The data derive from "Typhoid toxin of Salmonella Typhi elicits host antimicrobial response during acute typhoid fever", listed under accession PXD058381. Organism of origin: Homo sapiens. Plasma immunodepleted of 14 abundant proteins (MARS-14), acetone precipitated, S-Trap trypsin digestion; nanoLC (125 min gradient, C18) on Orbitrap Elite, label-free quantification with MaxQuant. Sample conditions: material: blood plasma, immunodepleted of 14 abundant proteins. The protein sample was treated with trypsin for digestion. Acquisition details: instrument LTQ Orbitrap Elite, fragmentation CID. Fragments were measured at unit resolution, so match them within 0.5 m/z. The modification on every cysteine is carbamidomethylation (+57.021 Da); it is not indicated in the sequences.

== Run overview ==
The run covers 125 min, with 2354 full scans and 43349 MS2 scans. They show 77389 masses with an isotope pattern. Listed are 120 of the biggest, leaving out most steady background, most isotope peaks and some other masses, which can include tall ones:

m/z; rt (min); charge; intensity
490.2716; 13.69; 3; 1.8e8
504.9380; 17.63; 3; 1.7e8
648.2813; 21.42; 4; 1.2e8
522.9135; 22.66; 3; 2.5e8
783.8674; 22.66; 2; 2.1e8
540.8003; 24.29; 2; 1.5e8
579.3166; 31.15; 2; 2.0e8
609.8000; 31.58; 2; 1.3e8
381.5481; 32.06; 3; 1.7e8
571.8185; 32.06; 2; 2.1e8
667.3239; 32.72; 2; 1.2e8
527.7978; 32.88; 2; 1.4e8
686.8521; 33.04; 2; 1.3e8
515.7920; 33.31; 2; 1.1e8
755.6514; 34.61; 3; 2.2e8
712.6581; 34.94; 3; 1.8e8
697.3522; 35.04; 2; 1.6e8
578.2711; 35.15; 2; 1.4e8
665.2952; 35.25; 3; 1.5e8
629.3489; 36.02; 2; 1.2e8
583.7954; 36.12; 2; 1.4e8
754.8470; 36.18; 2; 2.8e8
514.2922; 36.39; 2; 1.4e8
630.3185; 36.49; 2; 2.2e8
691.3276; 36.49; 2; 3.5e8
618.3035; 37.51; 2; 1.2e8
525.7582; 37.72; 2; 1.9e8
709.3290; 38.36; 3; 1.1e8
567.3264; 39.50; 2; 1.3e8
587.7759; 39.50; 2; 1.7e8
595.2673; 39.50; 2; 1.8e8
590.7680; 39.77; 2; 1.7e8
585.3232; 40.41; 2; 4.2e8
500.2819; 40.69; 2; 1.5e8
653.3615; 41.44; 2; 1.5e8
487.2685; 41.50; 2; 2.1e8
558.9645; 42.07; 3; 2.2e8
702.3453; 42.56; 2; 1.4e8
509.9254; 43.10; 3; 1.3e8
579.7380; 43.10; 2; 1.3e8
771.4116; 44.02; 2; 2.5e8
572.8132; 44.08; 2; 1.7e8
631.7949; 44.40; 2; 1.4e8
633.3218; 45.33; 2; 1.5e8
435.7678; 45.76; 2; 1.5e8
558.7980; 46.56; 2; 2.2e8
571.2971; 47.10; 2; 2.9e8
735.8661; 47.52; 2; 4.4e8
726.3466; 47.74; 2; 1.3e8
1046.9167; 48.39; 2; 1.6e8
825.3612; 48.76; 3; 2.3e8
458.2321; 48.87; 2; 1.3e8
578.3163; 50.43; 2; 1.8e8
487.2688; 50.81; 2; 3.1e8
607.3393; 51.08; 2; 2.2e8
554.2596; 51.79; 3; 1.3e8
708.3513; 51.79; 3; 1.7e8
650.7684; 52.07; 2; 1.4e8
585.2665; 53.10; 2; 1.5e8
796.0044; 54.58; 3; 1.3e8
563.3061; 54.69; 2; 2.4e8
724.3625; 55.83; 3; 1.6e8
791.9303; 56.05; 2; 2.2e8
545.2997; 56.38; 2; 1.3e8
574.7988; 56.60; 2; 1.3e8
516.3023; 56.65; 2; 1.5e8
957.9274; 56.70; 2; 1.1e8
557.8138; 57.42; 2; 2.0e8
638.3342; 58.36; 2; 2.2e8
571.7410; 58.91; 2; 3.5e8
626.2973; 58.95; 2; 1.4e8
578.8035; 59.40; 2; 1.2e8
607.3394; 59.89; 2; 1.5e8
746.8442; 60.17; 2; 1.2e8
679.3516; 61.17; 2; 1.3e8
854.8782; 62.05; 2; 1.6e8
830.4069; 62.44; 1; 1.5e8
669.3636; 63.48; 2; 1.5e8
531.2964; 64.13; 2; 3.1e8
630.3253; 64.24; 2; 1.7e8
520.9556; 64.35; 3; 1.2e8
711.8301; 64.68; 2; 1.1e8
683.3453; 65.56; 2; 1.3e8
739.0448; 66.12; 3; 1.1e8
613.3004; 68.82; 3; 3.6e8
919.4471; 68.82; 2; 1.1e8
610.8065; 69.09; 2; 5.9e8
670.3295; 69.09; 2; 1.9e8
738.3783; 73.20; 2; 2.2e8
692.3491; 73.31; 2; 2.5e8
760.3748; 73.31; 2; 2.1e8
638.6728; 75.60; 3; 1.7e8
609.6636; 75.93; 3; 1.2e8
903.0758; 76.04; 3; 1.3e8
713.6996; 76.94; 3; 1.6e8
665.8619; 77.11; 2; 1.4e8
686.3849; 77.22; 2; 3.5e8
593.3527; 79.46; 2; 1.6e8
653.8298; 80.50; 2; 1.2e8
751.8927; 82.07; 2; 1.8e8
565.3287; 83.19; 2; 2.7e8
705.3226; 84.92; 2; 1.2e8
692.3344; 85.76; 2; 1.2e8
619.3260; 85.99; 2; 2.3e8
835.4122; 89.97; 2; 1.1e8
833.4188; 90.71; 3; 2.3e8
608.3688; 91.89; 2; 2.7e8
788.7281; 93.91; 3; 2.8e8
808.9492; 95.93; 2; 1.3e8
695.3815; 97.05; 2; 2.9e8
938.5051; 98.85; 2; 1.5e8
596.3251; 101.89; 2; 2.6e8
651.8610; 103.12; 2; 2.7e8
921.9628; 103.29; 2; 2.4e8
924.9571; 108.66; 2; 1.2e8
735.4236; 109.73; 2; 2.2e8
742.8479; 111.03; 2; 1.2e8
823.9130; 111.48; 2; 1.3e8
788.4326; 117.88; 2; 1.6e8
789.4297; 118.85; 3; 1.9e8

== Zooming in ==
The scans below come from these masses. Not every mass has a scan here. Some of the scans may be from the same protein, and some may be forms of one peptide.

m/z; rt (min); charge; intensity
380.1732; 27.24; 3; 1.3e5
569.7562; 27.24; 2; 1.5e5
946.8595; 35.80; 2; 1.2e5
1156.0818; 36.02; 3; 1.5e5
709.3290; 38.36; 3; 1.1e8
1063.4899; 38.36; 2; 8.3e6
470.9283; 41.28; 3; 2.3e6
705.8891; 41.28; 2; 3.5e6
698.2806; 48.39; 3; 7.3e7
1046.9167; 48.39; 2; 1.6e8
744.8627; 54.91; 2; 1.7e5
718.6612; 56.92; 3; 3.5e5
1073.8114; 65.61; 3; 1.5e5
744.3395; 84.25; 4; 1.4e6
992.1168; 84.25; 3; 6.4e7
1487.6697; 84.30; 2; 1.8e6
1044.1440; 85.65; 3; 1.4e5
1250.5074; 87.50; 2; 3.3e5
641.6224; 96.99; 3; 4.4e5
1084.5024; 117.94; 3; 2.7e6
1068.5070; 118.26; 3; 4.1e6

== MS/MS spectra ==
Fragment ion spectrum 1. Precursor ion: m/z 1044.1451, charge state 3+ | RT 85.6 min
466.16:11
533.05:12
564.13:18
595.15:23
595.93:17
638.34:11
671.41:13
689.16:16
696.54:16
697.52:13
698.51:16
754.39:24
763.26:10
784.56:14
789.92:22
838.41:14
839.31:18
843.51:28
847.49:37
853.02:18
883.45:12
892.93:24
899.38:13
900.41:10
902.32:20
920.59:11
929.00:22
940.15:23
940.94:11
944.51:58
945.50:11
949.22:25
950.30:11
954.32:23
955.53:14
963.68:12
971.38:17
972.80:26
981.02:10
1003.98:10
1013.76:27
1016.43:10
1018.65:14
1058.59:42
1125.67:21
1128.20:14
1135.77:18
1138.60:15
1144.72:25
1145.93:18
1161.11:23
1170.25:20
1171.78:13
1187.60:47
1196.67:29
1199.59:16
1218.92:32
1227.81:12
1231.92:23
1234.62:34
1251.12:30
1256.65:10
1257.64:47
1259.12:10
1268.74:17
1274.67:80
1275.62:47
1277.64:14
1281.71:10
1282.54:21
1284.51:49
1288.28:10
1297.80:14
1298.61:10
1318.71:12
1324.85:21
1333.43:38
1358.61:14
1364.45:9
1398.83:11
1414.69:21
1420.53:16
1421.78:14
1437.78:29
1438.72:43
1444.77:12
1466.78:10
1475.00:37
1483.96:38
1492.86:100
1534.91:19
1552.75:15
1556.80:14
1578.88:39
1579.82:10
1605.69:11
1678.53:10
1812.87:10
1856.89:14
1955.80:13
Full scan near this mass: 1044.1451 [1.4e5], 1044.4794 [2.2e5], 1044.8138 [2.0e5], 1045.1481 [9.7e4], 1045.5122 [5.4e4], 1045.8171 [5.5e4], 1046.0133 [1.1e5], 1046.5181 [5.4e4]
Peaks accounted for:
  696.54 y_5
  843.51 y_6
  944.51 y_7
  1058.59 y_8
  1187.60 y_9
  1274.67 y_10
  1437.78 y_11
  1552.75 y_12
  949.22 y_15++
  1013.76 y_16++
  1170.25 y_19++
  1227.81 y_20++
  1284.51 y_21++
  1444.77 y_24++
  920.59 b_8
  1234.62 b_11
  754.39 b_13++
  1578.88 b_14
  789.92 b_14++
  847.49 b_15++
  1856.89 b_16
  929.00 b_16++
  972.80 b_17++
  1144.72 b_20++
  1268.74 b_22++
  1333.43 b_23++
  1414.69 b_24++
  1492.86 b_25++
  1256.65 y_10-H2O
  1257.64 y_10-NH3
  838.41 b_15-H2O++
  1483.96 b_25-H2O++
  963.68 b_17-H2O++ or y_24+++
  945.50 y_7 13C
  1275.62 y_10 13C
  1579.82 b_14 13C
Rank 1: ELSSFIDKGQELCADYSENTFTEYK(+27.99)K, high, 90%

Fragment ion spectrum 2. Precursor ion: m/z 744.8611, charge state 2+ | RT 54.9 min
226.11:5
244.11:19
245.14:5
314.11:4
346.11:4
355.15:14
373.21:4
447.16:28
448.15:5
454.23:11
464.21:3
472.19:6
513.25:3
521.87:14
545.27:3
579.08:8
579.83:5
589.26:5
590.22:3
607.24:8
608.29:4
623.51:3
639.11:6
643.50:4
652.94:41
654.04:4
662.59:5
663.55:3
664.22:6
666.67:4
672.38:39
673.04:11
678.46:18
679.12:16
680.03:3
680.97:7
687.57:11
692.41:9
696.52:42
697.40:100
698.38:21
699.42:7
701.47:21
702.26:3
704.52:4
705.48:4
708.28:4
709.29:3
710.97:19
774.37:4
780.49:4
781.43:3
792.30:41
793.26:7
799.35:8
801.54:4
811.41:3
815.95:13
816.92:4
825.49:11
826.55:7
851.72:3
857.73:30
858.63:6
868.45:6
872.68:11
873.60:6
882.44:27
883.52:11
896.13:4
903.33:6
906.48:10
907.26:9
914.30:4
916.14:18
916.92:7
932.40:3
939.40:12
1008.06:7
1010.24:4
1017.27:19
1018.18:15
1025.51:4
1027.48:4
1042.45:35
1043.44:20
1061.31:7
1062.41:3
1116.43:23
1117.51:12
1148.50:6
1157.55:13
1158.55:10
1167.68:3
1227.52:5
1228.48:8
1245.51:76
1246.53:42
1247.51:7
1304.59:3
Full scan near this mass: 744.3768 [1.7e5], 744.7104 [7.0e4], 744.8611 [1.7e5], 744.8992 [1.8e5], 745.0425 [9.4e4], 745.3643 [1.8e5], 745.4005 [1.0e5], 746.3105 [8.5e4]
Peaks accounted for:
  244.11 y_2
  373.21 y_3
  472.19 y_4
  697.40 y_6
  825.49 y_7
  882.44 y_8
  1042.45 y_9
  521.87 y_9++
  1157.55 y_10
  1304.59 y_11
  652.94 y_11++
  696.52 y_12++
  447.16 b_4
  607.24 b_5
  664.22 b_6
  792.30 b_7
  1017.27 b_9
  1116.43 b_10
  1245.51 b_11
  226.11 y_2-H2O
  355.15 y_3-H2O
  454.23 y_4-H2O
  1025.51 y_9-NH3
  314.11 b_3-H2O
  589.26 b_5-H2O
  774.37 b_7-H2O
  1227.52 b_11-H2O
  1228.48 b_11-NH3
  448.15 b_4 13C
  608.29 b_5 13C
  698.38 y_6 13C
  793.26 b_7 13C
  826.55 y_7 13C
  883.52 y_8 13C
  1018.18 b_9 13C
  1043.44 y_9 13C
  1117.51 b_10 13C
  1158.55 y_10 13C
  1246.53 b_11 13C
Rank 1: PSFDCGKPQVEPK, very high, 99%

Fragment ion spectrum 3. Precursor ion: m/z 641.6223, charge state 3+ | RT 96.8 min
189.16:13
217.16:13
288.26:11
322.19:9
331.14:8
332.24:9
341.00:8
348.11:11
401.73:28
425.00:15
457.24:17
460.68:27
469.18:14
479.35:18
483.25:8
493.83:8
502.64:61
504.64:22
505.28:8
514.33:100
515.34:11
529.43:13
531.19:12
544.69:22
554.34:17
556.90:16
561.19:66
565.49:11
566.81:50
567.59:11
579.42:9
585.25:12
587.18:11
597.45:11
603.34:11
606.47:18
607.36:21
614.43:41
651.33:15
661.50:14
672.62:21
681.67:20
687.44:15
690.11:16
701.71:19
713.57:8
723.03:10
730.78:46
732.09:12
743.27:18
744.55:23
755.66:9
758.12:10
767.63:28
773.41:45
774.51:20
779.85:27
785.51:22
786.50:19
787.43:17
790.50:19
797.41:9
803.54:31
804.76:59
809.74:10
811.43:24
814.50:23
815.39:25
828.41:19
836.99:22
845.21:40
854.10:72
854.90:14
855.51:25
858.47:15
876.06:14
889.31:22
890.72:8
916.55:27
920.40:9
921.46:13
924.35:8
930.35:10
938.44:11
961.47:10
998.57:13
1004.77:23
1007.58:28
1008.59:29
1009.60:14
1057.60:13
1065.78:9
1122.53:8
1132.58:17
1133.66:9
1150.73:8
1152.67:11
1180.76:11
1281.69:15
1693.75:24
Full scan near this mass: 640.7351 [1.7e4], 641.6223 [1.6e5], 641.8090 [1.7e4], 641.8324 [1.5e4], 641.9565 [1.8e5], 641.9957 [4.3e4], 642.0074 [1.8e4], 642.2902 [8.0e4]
Peaks accounted for: -
Rank 1: unassigned

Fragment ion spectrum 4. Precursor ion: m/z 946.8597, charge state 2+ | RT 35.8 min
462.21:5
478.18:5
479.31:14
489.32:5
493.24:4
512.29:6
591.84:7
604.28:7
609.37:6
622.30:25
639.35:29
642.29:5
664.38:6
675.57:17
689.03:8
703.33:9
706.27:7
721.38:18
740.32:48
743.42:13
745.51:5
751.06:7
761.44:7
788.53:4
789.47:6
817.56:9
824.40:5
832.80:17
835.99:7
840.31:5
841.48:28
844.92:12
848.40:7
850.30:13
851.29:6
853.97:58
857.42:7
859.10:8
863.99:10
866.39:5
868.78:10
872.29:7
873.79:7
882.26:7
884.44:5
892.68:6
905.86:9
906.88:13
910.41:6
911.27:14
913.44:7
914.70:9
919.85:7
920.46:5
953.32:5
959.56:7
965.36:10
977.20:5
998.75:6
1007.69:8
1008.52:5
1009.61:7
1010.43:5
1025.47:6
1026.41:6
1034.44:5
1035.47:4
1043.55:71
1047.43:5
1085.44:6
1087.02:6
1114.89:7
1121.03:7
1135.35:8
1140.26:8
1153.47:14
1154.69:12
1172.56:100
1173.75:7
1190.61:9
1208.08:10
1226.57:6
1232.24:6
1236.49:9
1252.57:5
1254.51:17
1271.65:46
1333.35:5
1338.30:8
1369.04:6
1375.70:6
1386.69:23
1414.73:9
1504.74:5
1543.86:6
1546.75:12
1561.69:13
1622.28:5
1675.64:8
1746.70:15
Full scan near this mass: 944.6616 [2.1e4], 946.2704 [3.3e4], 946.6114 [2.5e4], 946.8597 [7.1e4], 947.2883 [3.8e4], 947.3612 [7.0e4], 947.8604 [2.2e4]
Peaks accounted for:
  479.31 y_4
  639.35 y_5
  740.32 y_6
  841.48 y_7
  1043.55 y_9
  1172.56 y_10
  1271.65 y_11
  1386.69 y_12
  1546.75 y_13
  853.97 y_14++
  622.30 b_5
  721.38 b_6
  850.30 b_7
  965.36 b_8
  1153.47 b_10
  1254.51 b_11
  1561.69 b_13
  1675.64 b_14
  1746.70 b_15
  824.40 y_7-NH3
  910.41 y_8-H2O
  1025.47 y_9-H2O
  844.92 y_14-H2O++
  489.32 b_4-H2O
  604.28 b_5-H2O
  703.33 b_6-H2O
  1034.44 b_9-H2O
  1236.49 b_11-H2O
  851.29 b_7 13C
  1035.47 b_9-H2O 13C
  1173.75 y_10 13C
Rank 1: GECCDVEDSTTCFNAK, very high, 99%

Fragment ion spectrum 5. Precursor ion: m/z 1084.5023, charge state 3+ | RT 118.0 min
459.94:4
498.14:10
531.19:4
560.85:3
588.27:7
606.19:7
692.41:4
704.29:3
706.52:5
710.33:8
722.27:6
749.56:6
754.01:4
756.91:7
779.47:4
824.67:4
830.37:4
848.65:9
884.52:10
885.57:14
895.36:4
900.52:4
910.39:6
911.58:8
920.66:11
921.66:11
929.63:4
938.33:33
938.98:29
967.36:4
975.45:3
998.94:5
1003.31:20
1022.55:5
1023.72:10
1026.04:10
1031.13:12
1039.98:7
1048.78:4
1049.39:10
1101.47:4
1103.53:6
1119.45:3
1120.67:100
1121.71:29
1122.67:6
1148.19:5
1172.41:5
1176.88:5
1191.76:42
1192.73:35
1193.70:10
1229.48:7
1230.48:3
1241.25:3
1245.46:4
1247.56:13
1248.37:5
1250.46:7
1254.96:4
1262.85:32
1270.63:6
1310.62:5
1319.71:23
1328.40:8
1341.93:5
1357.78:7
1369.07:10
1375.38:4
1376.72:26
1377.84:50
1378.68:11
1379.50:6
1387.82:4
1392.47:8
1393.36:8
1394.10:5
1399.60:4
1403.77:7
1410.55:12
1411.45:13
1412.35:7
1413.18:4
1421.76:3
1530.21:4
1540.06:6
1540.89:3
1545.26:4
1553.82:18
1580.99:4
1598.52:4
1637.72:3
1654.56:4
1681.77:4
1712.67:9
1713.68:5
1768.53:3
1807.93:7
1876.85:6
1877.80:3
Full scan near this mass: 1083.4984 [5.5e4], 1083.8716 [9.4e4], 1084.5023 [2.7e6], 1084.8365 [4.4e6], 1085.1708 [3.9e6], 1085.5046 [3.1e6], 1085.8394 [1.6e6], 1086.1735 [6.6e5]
Peaks accounted for:
  498.14 y_4
  710.33 y_6
  910.39 y_8
  1023.72 y_9
  1120.67 y_10
  1191.76 y_11
  1319.71 y_12
  1376.72 y_13
  921.66 y_17++
  1003.31 y_18++
  1176.88 y_20++
  1387.82 y_23++
  606.19 b_5
  900.52 b_7
  1247.56 b_9
  1410.55 b_10
  1598.52 b_12
  1712.67 b_13
  938.33 b_14++
  1031.13 b_16++
  1328.40 b_22++
  1377.84 b_23++
  692.41 y_6-H2O
  588.27 b_5-H2O
  1101.47 b_8-NH3
  1229.48 b_9-H2O
  1262.85 b_21-H2O++
  1369.07 b_23-H2O++ or b_23-NH3++
  1121.71 y_10 13C
  1192.73 y_11 13C
  1248.37 b_9 13C
  1411.45 b_10 13C
  1713.68 b_13 13C
Rank 1: EYANQFM(+15.99)W(+31.99)EYSTNYGQAPLSLLVSYTK, high, 90%

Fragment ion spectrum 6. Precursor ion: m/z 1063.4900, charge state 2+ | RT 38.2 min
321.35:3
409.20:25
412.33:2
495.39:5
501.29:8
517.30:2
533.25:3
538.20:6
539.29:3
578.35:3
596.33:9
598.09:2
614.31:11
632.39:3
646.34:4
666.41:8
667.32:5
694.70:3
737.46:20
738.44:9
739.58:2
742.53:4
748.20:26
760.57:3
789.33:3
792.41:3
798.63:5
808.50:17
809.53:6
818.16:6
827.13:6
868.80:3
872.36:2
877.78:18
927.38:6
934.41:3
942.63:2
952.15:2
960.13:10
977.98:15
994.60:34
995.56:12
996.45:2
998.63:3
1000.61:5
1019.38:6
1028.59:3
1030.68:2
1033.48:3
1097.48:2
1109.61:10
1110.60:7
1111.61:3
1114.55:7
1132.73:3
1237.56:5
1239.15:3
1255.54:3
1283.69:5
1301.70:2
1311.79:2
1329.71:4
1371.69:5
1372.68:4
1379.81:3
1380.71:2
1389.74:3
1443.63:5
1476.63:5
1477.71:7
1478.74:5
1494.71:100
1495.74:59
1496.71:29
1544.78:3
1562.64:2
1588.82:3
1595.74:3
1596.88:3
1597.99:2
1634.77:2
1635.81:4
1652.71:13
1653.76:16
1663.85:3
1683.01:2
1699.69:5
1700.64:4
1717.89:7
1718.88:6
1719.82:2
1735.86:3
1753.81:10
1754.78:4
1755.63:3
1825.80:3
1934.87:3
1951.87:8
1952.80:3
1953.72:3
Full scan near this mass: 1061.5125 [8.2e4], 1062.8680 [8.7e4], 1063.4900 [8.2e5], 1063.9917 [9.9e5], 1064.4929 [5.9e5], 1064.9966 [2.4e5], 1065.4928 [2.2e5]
Peaks accounted for:
  409.20 y_3
  538.20 y_4
  666.41 y_5
  737.46 y_6
  808.50 y_7
  994.60 y_8
  1109.61 y_9
  1237.56 y_10
  1494.71 y_12
  748.20 y_12++
  1595.74 y_13
  1652.71 y_14
  1753.81 y_15
  877.78 y_15++
  632.39 b_7
  1389.74 b_13
  1588.82 b_15
  1717.89 b_16
  1951.87 b_18
  1476.63 y_12-H2O
  1477.71 y_12-NH3
  1634.77 y_14-H2O
  1635.81 y_14-NH3
  1735.86 y_15-H2O
  614.31 b_7-H2O
  1000.61 b_10-NH3
  1114.55 b_11-H2O
  1301.70 b_12-NH3
  1371.69 b_13-H2O
  1443.63 b_14-NH3
  1934.87 b_18-NH3
  667.32 y_5 13C
  738.44 y_6 13C
  809.53 y_7 13C
  995.56 y_8 13C
  1110.60 y_9 13C
  1478.74 y_12-NH3 13C
  1495.74 y_12 13C
  1596.88 y_13 13C
  1653.76 y_14 13C
  1718.88 b_16 13C
  1754.78 y_15 13C
  1952.80 b_18 13C
Rank 1: ATTVTGTPCQDWAAQEPHR, very high, 99%

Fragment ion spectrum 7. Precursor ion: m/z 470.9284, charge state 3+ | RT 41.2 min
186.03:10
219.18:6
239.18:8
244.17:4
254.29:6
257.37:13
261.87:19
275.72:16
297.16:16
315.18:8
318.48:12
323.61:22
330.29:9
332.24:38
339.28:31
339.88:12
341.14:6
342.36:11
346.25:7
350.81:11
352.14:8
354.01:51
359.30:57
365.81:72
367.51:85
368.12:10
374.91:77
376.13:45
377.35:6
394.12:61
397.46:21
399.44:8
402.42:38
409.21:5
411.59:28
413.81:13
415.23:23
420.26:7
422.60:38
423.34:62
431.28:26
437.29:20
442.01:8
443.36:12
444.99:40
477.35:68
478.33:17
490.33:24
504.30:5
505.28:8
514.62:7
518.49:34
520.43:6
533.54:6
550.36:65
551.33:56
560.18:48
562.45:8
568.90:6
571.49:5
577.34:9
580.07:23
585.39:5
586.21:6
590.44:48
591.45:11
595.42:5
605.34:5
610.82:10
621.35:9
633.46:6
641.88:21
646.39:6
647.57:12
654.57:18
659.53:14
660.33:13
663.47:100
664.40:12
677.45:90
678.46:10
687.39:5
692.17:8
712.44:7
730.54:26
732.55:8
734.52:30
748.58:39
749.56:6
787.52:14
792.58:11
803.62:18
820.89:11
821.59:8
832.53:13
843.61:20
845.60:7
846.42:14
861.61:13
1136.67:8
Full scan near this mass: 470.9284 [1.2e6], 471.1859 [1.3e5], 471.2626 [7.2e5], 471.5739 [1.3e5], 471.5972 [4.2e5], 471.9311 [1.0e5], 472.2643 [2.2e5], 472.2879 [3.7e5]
Peaks accounted for:
  477.35 y_4
  239.18 y_4++
  590.44 y_5
  677.45 y_6
  339.28 y_6++
  748.58 y_7
  374.91 y_7++
  861.61 y_8
  431.28 y_8++
  437.29 b_4
  219.18 b_4++
  550.36 b_5
  275.72 b_5++
  663.47 b_6
  332.24 b_6++
  734.52 b_7
  368.12 b_7++
  821.59 b_8
  411.59 b_8++
  518.49 b_10++
  1136.67 b_11
  568.90 b_11++
  730.54 y_7-H2O
  843.61 y_8-H2O
  571.49 y_11-H2O++
  420.26 b_4-NH3
  646.39 b_6-NH3
  402.42 b_8-H2O++
  478.33 y_4 13C
  591.45 y_5 13C
  664.40 b_6 13C
  678.46 y_6 13C
  749.56 y_7 13C
Rank 1: NHNALLASLTTQK, very high, 99%

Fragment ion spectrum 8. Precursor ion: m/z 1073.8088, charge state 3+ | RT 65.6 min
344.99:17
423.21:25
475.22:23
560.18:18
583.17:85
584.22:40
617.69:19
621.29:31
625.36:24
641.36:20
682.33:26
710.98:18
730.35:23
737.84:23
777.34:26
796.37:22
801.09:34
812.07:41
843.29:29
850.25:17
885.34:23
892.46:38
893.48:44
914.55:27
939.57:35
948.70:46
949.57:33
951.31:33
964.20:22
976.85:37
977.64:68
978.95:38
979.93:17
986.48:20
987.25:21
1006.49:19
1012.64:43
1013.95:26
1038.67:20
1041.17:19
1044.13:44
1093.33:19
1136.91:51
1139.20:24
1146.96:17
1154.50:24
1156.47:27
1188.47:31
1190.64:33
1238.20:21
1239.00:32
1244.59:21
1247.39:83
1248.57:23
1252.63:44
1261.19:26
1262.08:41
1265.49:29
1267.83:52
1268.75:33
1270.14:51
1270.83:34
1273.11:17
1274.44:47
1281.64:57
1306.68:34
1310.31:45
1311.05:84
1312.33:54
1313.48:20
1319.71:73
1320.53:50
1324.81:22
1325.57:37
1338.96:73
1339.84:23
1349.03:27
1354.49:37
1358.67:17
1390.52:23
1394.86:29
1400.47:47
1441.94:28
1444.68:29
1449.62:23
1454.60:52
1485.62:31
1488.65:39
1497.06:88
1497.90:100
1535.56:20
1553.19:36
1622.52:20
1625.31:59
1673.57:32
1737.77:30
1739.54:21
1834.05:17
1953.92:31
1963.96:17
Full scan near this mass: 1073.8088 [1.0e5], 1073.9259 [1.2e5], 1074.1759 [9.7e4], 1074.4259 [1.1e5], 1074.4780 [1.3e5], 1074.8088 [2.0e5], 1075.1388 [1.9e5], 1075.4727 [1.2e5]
Peaks accounted for:
  423.21 y_3
  583.17 y_4
  682.33 y_5
  892.46 y_7
  475.22 y_8++
  1006.49 y_9
  1093.33 y_10
  1190.64 y_11
  1247.39 y_12
  1535.56 y_14
  1622.52 y_15
  812.07 y_15++
  1737.77 y_16
  948.70 y_18++
  976.85 y_19++
  1012.64 y_20++
  1281.64 y_25++
  1497.06 y_29++
  1324.81 b_13
  843.29 b_17++
  987.25 b_19++
  777.34 y_6-H2O
  641.36 b_6-NH3
  1390.52 b_28-NH3++ or b_28-H2O++
  584.22 y_4 13C
  1248.57 y_12 13C
Rank 1: VQSTELCAGHLAGGTDSCQGD(-18.01)SGGPLVCFEK, low, 50%; or VQSTELCAGHLAGGTDS(-18.01)CQGDSGGPLVCFEK, very low, 15%; or VQSTELCAGHLAGGTD(-18.01)SCQGDSGGPLVCFEK, very low, 10%; or VQSTELCAGHLAGGTDSCQGDS(-18.01)GGPLVCFEK, very low, 5%

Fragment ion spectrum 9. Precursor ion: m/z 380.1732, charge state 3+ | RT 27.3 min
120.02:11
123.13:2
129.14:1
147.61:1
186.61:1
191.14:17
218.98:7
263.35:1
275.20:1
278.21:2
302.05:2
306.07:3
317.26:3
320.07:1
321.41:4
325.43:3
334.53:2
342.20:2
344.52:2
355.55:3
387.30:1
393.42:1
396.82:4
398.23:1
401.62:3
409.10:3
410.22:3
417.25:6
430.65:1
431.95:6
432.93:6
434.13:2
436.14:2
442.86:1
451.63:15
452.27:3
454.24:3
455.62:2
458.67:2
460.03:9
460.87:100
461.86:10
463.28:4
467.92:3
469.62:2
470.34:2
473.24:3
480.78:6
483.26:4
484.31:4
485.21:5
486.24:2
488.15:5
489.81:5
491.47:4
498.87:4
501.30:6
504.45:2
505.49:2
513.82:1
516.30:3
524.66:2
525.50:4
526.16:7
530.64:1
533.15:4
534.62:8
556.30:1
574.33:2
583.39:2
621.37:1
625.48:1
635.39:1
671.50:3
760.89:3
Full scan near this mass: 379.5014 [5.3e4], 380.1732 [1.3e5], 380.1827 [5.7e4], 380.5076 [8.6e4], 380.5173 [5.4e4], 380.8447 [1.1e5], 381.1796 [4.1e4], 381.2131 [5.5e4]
Peaks accounted for:
  460.87 y_9++
  218.98 b_2
  306.07 b_3
  451.63 y_9-H2O++
  191.14 a_2
Rank 1: SMSQAETEGAK, very high, 98%

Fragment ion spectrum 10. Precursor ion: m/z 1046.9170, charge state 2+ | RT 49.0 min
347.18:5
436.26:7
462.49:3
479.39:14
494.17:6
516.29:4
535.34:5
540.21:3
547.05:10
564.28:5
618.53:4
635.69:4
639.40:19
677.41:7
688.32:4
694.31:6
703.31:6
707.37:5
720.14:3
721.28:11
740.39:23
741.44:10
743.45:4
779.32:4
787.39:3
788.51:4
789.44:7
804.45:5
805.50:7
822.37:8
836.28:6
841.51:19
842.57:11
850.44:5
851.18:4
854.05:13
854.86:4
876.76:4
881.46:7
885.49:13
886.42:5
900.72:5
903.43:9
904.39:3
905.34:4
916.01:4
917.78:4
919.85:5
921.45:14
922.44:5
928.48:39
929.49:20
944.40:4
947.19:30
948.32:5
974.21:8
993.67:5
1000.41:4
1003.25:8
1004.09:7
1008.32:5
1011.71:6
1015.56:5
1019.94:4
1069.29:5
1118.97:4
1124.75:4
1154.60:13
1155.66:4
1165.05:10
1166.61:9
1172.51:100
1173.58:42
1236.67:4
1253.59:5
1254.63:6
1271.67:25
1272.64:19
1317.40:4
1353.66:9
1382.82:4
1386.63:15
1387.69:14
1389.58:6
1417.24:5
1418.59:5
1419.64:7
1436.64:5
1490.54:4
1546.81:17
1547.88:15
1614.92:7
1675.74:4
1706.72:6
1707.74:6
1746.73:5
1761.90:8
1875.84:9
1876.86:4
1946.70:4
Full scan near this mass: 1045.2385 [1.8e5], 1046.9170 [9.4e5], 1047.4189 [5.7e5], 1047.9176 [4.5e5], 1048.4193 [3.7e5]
Against scan 4, the neutral mass is about 200.11 Da heavier. The peaks in common include that scan's y_5, y_6, y_7, y_10, y_11, y_12, y_13 and y_14++. Moved by the same mass: scan 4's b_5 to 822.37 (b_7 here), b_6 to 921.45 (b_8 here), b_10 to 1353.66 (b_12 here), b_13 to 1761.90 (b_15 here), b_14 to 1875.84 (b_16 here).
Peaks accounted for:
  479.39 y_4
  639.40 y_5
  740.39 y_6
  841.51 y_7
  928.48 y_8
  1172.51 y_10
  1271.67 y_11
  1386.63 y_12
  1546.81 y_13
  1706.72 y_14
  854.05 y_14++
  947.19 y_16++
  547.05 b_5
  707.37 b_6
  822.37 b_7
  921.45 b_8
  1353.66 b_12
  1761.90 b_15
  1875.84 b_16
  1946.70 b_17
  1154.60 y_10-H2O
  1253.59 y_11-H2O
  1254.63 y_11-NH3
  804.45 b_7-H2O
  903.43 b_8-H2O
  1436.64 b_13-H2O
  741.44 y_6 13C
  842.57 y_7 13C
  904.39 b_8-H2O 13C
  922.44 b_8 13C
  929.49 y_8 13C
  1173.58 y_10 13C
  1272.64 y_11 13C
  1387.69 y_12 13C
  1547.88 y_13 13C
  1707.74 y_14 13C
  1876.86 b_16 13C
Rank 1: SLGECCDVEDSTTCFNAK, very high, 99%

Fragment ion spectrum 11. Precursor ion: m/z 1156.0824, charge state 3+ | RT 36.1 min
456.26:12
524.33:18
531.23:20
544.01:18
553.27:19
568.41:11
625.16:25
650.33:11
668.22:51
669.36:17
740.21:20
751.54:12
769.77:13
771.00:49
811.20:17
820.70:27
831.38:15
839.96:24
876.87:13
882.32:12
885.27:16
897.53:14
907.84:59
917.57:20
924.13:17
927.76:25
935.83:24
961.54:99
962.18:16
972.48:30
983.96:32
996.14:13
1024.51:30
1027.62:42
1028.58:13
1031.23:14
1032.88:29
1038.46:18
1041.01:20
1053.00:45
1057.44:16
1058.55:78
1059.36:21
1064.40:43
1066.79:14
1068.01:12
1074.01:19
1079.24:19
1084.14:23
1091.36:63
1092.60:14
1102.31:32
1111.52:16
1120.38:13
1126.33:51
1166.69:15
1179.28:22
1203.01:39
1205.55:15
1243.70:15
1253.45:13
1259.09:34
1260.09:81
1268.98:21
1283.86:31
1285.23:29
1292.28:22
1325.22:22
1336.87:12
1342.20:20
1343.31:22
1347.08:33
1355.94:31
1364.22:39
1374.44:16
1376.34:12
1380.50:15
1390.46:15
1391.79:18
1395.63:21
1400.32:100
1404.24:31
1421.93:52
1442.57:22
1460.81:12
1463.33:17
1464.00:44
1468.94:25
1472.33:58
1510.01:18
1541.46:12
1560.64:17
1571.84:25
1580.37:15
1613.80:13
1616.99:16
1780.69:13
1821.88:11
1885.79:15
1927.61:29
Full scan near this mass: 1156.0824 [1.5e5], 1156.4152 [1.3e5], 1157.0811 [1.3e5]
Peaks accounted for:
  531.23 y_4
  668.22 y_5
  1057.44 y_8
  1243.70 y_9
  1380.50 y_10
  771.00 y_11++
  885.27 y_13++
  935.83 y_14++
  1079.24 y_17++
  1283.86 y_20++
  1364.22 y_21++
  1421.93 y_22++
  1472.33 y_23++
  1027.62 y_24+++
  1064.40 y_25+++
  524.33 b_4
  625.16 b_5
  740.21 b_6
  1205.55 b_19++
  1400.32 b_22++
  1468.94 b_23++
  1032.88 b_24+++
  650.33 y_5-H2O
  882.32 b_7-H2O
  897.53 y_7 or b_15-H2O++
  669.36 y_5 13C
Rank 1: CDQ(-17.03)HTDCYSCTANTNDCHWCNDHCVPR, moderate, 70%

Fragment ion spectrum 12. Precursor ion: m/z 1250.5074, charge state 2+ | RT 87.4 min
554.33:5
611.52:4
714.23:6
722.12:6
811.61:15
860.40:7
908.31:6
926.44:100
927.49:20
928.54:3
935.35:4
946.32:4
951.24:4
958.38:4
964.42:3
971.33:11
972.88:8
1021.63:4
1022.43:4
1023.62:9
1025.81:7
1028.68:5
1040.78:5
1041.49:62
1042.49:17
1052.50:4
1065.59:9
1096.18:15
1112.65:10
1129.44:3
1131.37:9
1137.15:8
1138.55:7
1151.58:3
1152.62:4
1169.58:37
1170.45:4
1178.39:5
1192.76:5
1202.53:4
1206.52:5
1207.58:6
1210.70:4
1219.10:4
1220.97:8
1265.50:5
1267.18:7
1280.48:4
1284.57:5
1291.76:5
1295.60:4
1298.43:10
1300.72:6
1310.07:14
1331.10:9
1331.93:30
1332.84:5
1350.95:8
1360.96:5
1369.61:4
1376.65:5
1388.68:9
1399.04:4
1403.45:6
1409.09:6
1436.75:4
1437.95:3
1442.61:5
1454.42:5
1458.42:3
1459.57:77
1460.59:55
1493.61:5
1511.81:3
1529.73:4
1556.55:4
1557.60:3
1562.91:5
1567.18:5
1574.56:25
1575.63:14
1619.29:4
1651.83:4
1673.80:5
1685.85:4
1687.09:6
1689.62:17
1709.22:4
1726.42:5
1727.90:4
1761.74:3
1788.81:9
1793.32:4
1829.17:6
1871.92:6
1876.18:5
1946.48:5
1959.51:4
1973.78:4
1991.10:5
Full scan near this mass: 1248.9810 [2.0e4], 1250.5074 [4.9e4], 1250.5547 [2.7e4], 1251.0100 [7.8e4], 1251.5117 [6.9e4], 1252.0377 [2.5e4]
Peaks accounted for: -
Rank 1: no reliable match

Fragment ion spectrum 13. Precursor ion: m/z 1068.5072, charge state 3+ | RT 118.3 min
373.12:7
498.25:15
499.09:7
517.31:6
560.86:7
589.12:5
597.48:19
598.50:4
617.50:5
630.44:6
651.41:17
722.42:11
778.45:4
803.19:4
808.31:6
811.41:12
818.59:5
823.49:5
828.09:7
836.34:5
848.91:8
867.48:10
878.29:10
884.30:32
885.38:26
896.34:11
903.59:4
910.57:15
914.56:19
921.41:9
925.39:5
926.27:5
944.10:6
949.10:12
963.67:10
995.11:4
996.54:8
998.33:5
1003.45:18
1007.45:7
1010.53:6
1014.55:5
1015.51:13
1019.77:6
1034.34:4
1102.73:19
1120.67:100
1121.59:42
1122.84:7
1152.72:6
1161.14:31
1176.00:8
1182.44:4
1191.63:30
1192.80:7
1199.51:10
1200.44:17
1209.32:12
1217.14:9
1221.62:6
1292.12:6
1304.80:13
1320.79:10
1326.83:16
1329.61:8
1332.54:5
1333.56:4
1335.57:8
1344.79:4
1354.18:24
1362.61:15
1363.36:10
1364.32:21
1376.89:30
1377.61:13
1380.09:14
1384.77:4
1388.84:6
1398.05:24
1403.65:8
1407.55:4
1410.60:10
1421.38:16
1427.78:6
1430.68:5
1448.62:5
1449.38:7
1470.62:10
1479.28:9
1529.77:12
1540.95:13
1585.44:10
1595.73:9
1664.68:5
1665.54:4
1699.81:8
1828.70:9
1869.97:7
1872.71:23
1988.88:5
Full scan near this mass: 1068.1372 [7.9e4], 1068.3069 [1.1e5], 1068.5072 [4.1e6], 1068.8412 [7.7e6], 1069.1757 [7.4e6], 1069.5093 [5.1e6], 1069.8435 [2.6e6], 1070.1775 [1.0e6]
Relative to scan 5, the neutral mass is about 47.99 Da lighter. Shared peaks include that scan's y_4, y_8, y_10, y_11, y_13, y_17++ and y_18++. Shifted by that mass, divided by the ion's charge: scan 5's b_9 to 1199.51, b_10 to 1362.61, b_13 to 1664.68, b_14++ to 914.56.
Peaks accounted for:
  498.25 y_4
  597.48 y_5
  823.49 y_7
  910.57 y_8
  1120.67 y_10
  560.86 y_10++
  1191.63 y_11
  1376.89 y_13
  878.29 y_16++
  921.41 y_17++
  1003.45 y_18++
  884.30 b_7
  1199.51 b_9
  1362.61 b_10
  1664.68 b_13
  914.56 b_14++
  1102.73 y_10-H2O
  818.59 y_15-H2O++
  1217.14 y_21-H2O++
  867.48 b_7-NH3
  499.09 y_4 13C
  598.50 y_5 13C
  1121.59 y_10 13C
  1192.80 y_11 13C
  1665.54 b_13 13C
Rank 1: EYANQFMWEYSTNYGQAPLSLLVSYTK, very high, 99%

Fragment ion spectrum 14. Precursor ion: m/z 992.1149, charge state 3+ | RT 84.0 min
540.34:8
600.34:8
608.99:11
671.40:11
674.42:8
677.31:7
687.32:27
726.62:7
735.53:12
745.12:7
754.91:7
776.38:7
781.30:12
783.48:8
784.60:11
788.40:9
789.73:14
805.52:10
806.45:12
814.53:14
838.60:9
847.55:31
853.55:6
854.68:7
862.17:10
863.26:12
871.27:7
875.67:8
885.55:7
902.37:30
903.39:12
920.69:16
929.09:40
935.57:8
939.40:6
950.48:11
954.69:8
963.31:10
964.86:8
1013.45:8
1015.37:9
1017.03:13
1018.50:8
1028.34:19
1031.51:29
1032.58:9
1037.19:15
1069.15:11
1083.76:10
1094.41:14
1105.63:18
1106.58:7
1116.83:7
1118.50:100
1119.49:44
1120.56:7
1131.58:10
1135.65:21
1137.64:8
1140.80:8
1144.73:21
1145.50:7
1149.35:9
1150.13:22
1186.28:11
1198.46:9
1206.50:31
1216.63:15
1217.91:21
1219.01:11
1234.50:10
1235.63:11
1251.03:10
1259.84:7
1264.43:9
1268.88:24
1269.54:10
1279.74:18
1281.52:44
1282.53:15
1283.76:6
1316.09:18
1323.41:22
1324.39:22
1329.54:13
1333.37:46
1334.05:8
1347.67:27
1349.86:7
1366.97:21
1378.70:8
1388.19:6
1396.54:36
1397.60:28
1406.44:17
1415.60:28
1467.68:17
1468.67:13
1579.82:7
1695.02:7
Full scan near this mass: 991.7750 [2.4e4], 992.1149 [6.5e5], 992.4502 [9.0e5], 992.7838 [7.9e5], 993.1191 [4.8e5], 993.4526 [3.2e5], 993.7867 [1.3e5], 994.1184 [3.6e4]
Against scan 1, this peptide measures about 156.09 Da lighter. The peaks in common include scan 1's b_11, b_15++, b_16++, b_20++, b_22++ and b_23++. Shifted by that mass: scan 1's y_5 to 540.34 (y_4 here), y_6 to 687.32 (y_5 here), y_7 to 788.40 (y_6 here), y_8 to 902.37 (y_7 here), y_9 to 1031.51 (y_8 here).
Peaks accounted for:
  540.34 y_4
  687.32 y_5
  788.40 y_6
  902.37 y_7
  1031.51 y_8
  1118.50 y_9
  1281.52 y_10
  1396.54 y_11
  1467.68 y_12
  814.53 y_13++
  935.57 y_15++
  1206.50 y_20++
  1279.74 y_21++
  1323.41 y_22++
  677.31 b_6
  1105.63 b_10
  1234.50 b_11
  1347.67 b_12
  674.42 b_12++
  847.55 b_15++
  929.09 b_16++
  1037.19 b_18++
  1144.73 b_20++
  1268.88 b_22++
  1333.37 b_23++
  1013.45 y_8-H2O
  1135.65 b_20-H2O++
  1032.58 y_8 13C
  1106.58 b_10 13C
  1119.49 y_9 13C
  1282.53 y_10 13C
  1397.60 y_11 13C
  1468.67 y_12 13C
Rank 1: ELSSFIDKGQELCADYSENTFTEYK, very high, 99%

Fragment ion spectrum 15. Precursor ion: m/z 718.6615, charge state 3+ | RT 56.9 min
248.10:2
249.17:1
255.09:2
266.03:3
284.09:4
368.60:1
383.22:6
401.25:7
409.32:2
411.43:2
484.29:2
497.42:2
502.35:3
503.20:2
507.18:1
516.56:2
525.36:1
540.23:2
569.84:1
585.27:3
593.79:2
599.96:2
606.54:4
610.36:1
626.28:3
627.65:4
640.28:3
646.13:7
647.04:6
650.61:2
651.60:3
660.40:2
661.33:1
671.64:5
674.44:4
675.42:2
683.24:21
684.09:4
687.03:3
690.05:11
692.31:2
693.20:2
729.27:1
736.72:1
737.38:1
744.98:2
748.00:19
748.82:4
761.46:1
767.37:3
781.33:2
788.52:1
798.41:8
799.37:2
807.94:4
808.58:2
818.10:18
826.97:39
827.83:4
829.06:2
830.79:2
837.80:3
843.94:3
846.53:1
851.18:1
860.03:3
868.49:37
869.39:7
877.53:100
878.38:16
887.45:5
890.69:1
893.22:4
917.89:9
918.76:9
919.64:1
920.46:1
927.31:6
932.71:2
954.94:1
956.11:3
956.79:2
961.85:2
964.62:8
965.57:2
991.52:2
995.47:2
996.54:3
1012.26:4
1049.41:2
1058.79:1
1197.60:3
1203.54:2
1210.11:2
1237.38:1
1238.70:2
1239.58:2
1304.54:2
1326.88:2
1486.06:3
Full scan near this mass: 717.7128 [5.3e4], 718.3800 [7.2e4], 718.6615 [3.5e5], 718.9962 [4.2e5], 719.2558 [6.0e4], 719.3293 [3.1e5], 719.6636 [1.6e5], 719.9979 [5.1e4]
Compared with scan 6, this peptide measures about 28.00 Da heavier. The peaks in common include that scan's y_3, y_12++ and y_15++. Shifted by that mass: that scan's b_7 to 660.40.
Peaks accounted for:
  409.32 y_3
  748.00 y_12++
  798.41 y_13++
  826.97 y_14++
  877.53 y_15++
  401.25 b_4
  502.35 b_5
  660.40 b_7
  818.10 y_14-H2O++
  868.49 y_15-H2O++
  917.89 y_16-H2O++
  284.09 b_3-H2O
  383.22 b_4-H2O
  484.29 b_5-H2O
Rank 1: (+27.99)-ATTVTGTPCQDWAAQEPHR, moderate, 80%; or ATT(+27.99)VTGTPCQDWAAQEPHR, very low, 5%

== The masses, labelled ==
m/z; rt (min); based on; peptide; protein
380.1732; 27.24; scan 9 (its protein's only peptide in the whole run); SMSQAETEGAK; GCC2 (rests on one peptide)
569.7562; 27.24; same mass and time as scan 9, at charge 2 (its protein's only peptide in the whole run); SMSQAETEGAK; GCC2 (rests on one peptide)
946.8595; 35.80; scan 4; GECCDVEDSTTCFNAK; GC
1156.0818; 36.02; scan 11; CDQ(-17.03)HTDCYSCTANTNDCHWCNDHCVPR (uncertain); ATRN, if the peptide is right
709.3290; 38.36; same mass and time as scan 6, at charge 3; ATTVTGTPCQDWAAQEPHR; PLG
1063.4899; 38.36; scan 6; ATTVTGTPCQDWAAQEPHR; PLG
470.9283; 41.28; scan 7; NHNALLASLTTQK; ATRN
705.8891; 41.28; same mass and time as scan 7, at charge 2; NHNALLASLTTQK; ATRN
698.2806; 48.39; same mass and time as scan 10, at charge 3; SLGECCDVEDSTTCFNAK; GC
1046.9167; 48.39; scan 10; SLGECCDVEDSTTCFNAK; GC
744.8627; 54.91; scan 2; PSFDCGKPQVEPK; PLG
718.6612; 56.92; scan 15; (+27.99)-ATTVTGTPCQDWAAQEPHR (site uncertain); PLG
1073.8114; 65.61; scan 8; VQSTELCAGHLAGGTDSCQGD(-18.01)SGGPLVCFEK (uncertain); PLG, if the peptide is right
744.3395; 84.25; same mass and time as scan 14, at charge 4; ELSSFIDKGQELCADYSENTFTEYK; GC
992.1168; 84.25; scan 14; ELSSFIDKGQELCADYSENTFTEYK; GC
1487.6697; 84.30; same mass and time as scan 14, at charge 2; ELSSFIDKGQELCADYSENTFTEYK; GC
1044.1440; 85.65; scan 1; ELSSFIDKGQELCADYSENTFTEYK(+27.99)K; GC
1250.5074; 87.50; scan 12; no label; -
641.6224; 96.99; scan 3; no label; -
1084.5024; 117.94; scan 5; EYANQFM(+15.99)W(+31.99)EYSTNYGQAPLSLLVSYTK; GC
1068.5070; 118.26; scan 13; EYANQFMWEYSTNYGQAPLSLLVSYTK; GC

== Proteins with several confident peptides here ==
- Scans 1, 4, 5, 10, 13 and 14: 5 peptides of Vitamin D-binding protein (GC, P02774). These scans cover residues 154-180, 371-388 and 395-420 of its 474 residues.
- Scans 2, 6 and 15: 2 peptides of Plasminogen (PLG, P00747). These scans cover residues 494-512 and 563-575 of its 810 residues. Scan 8 may belong here too.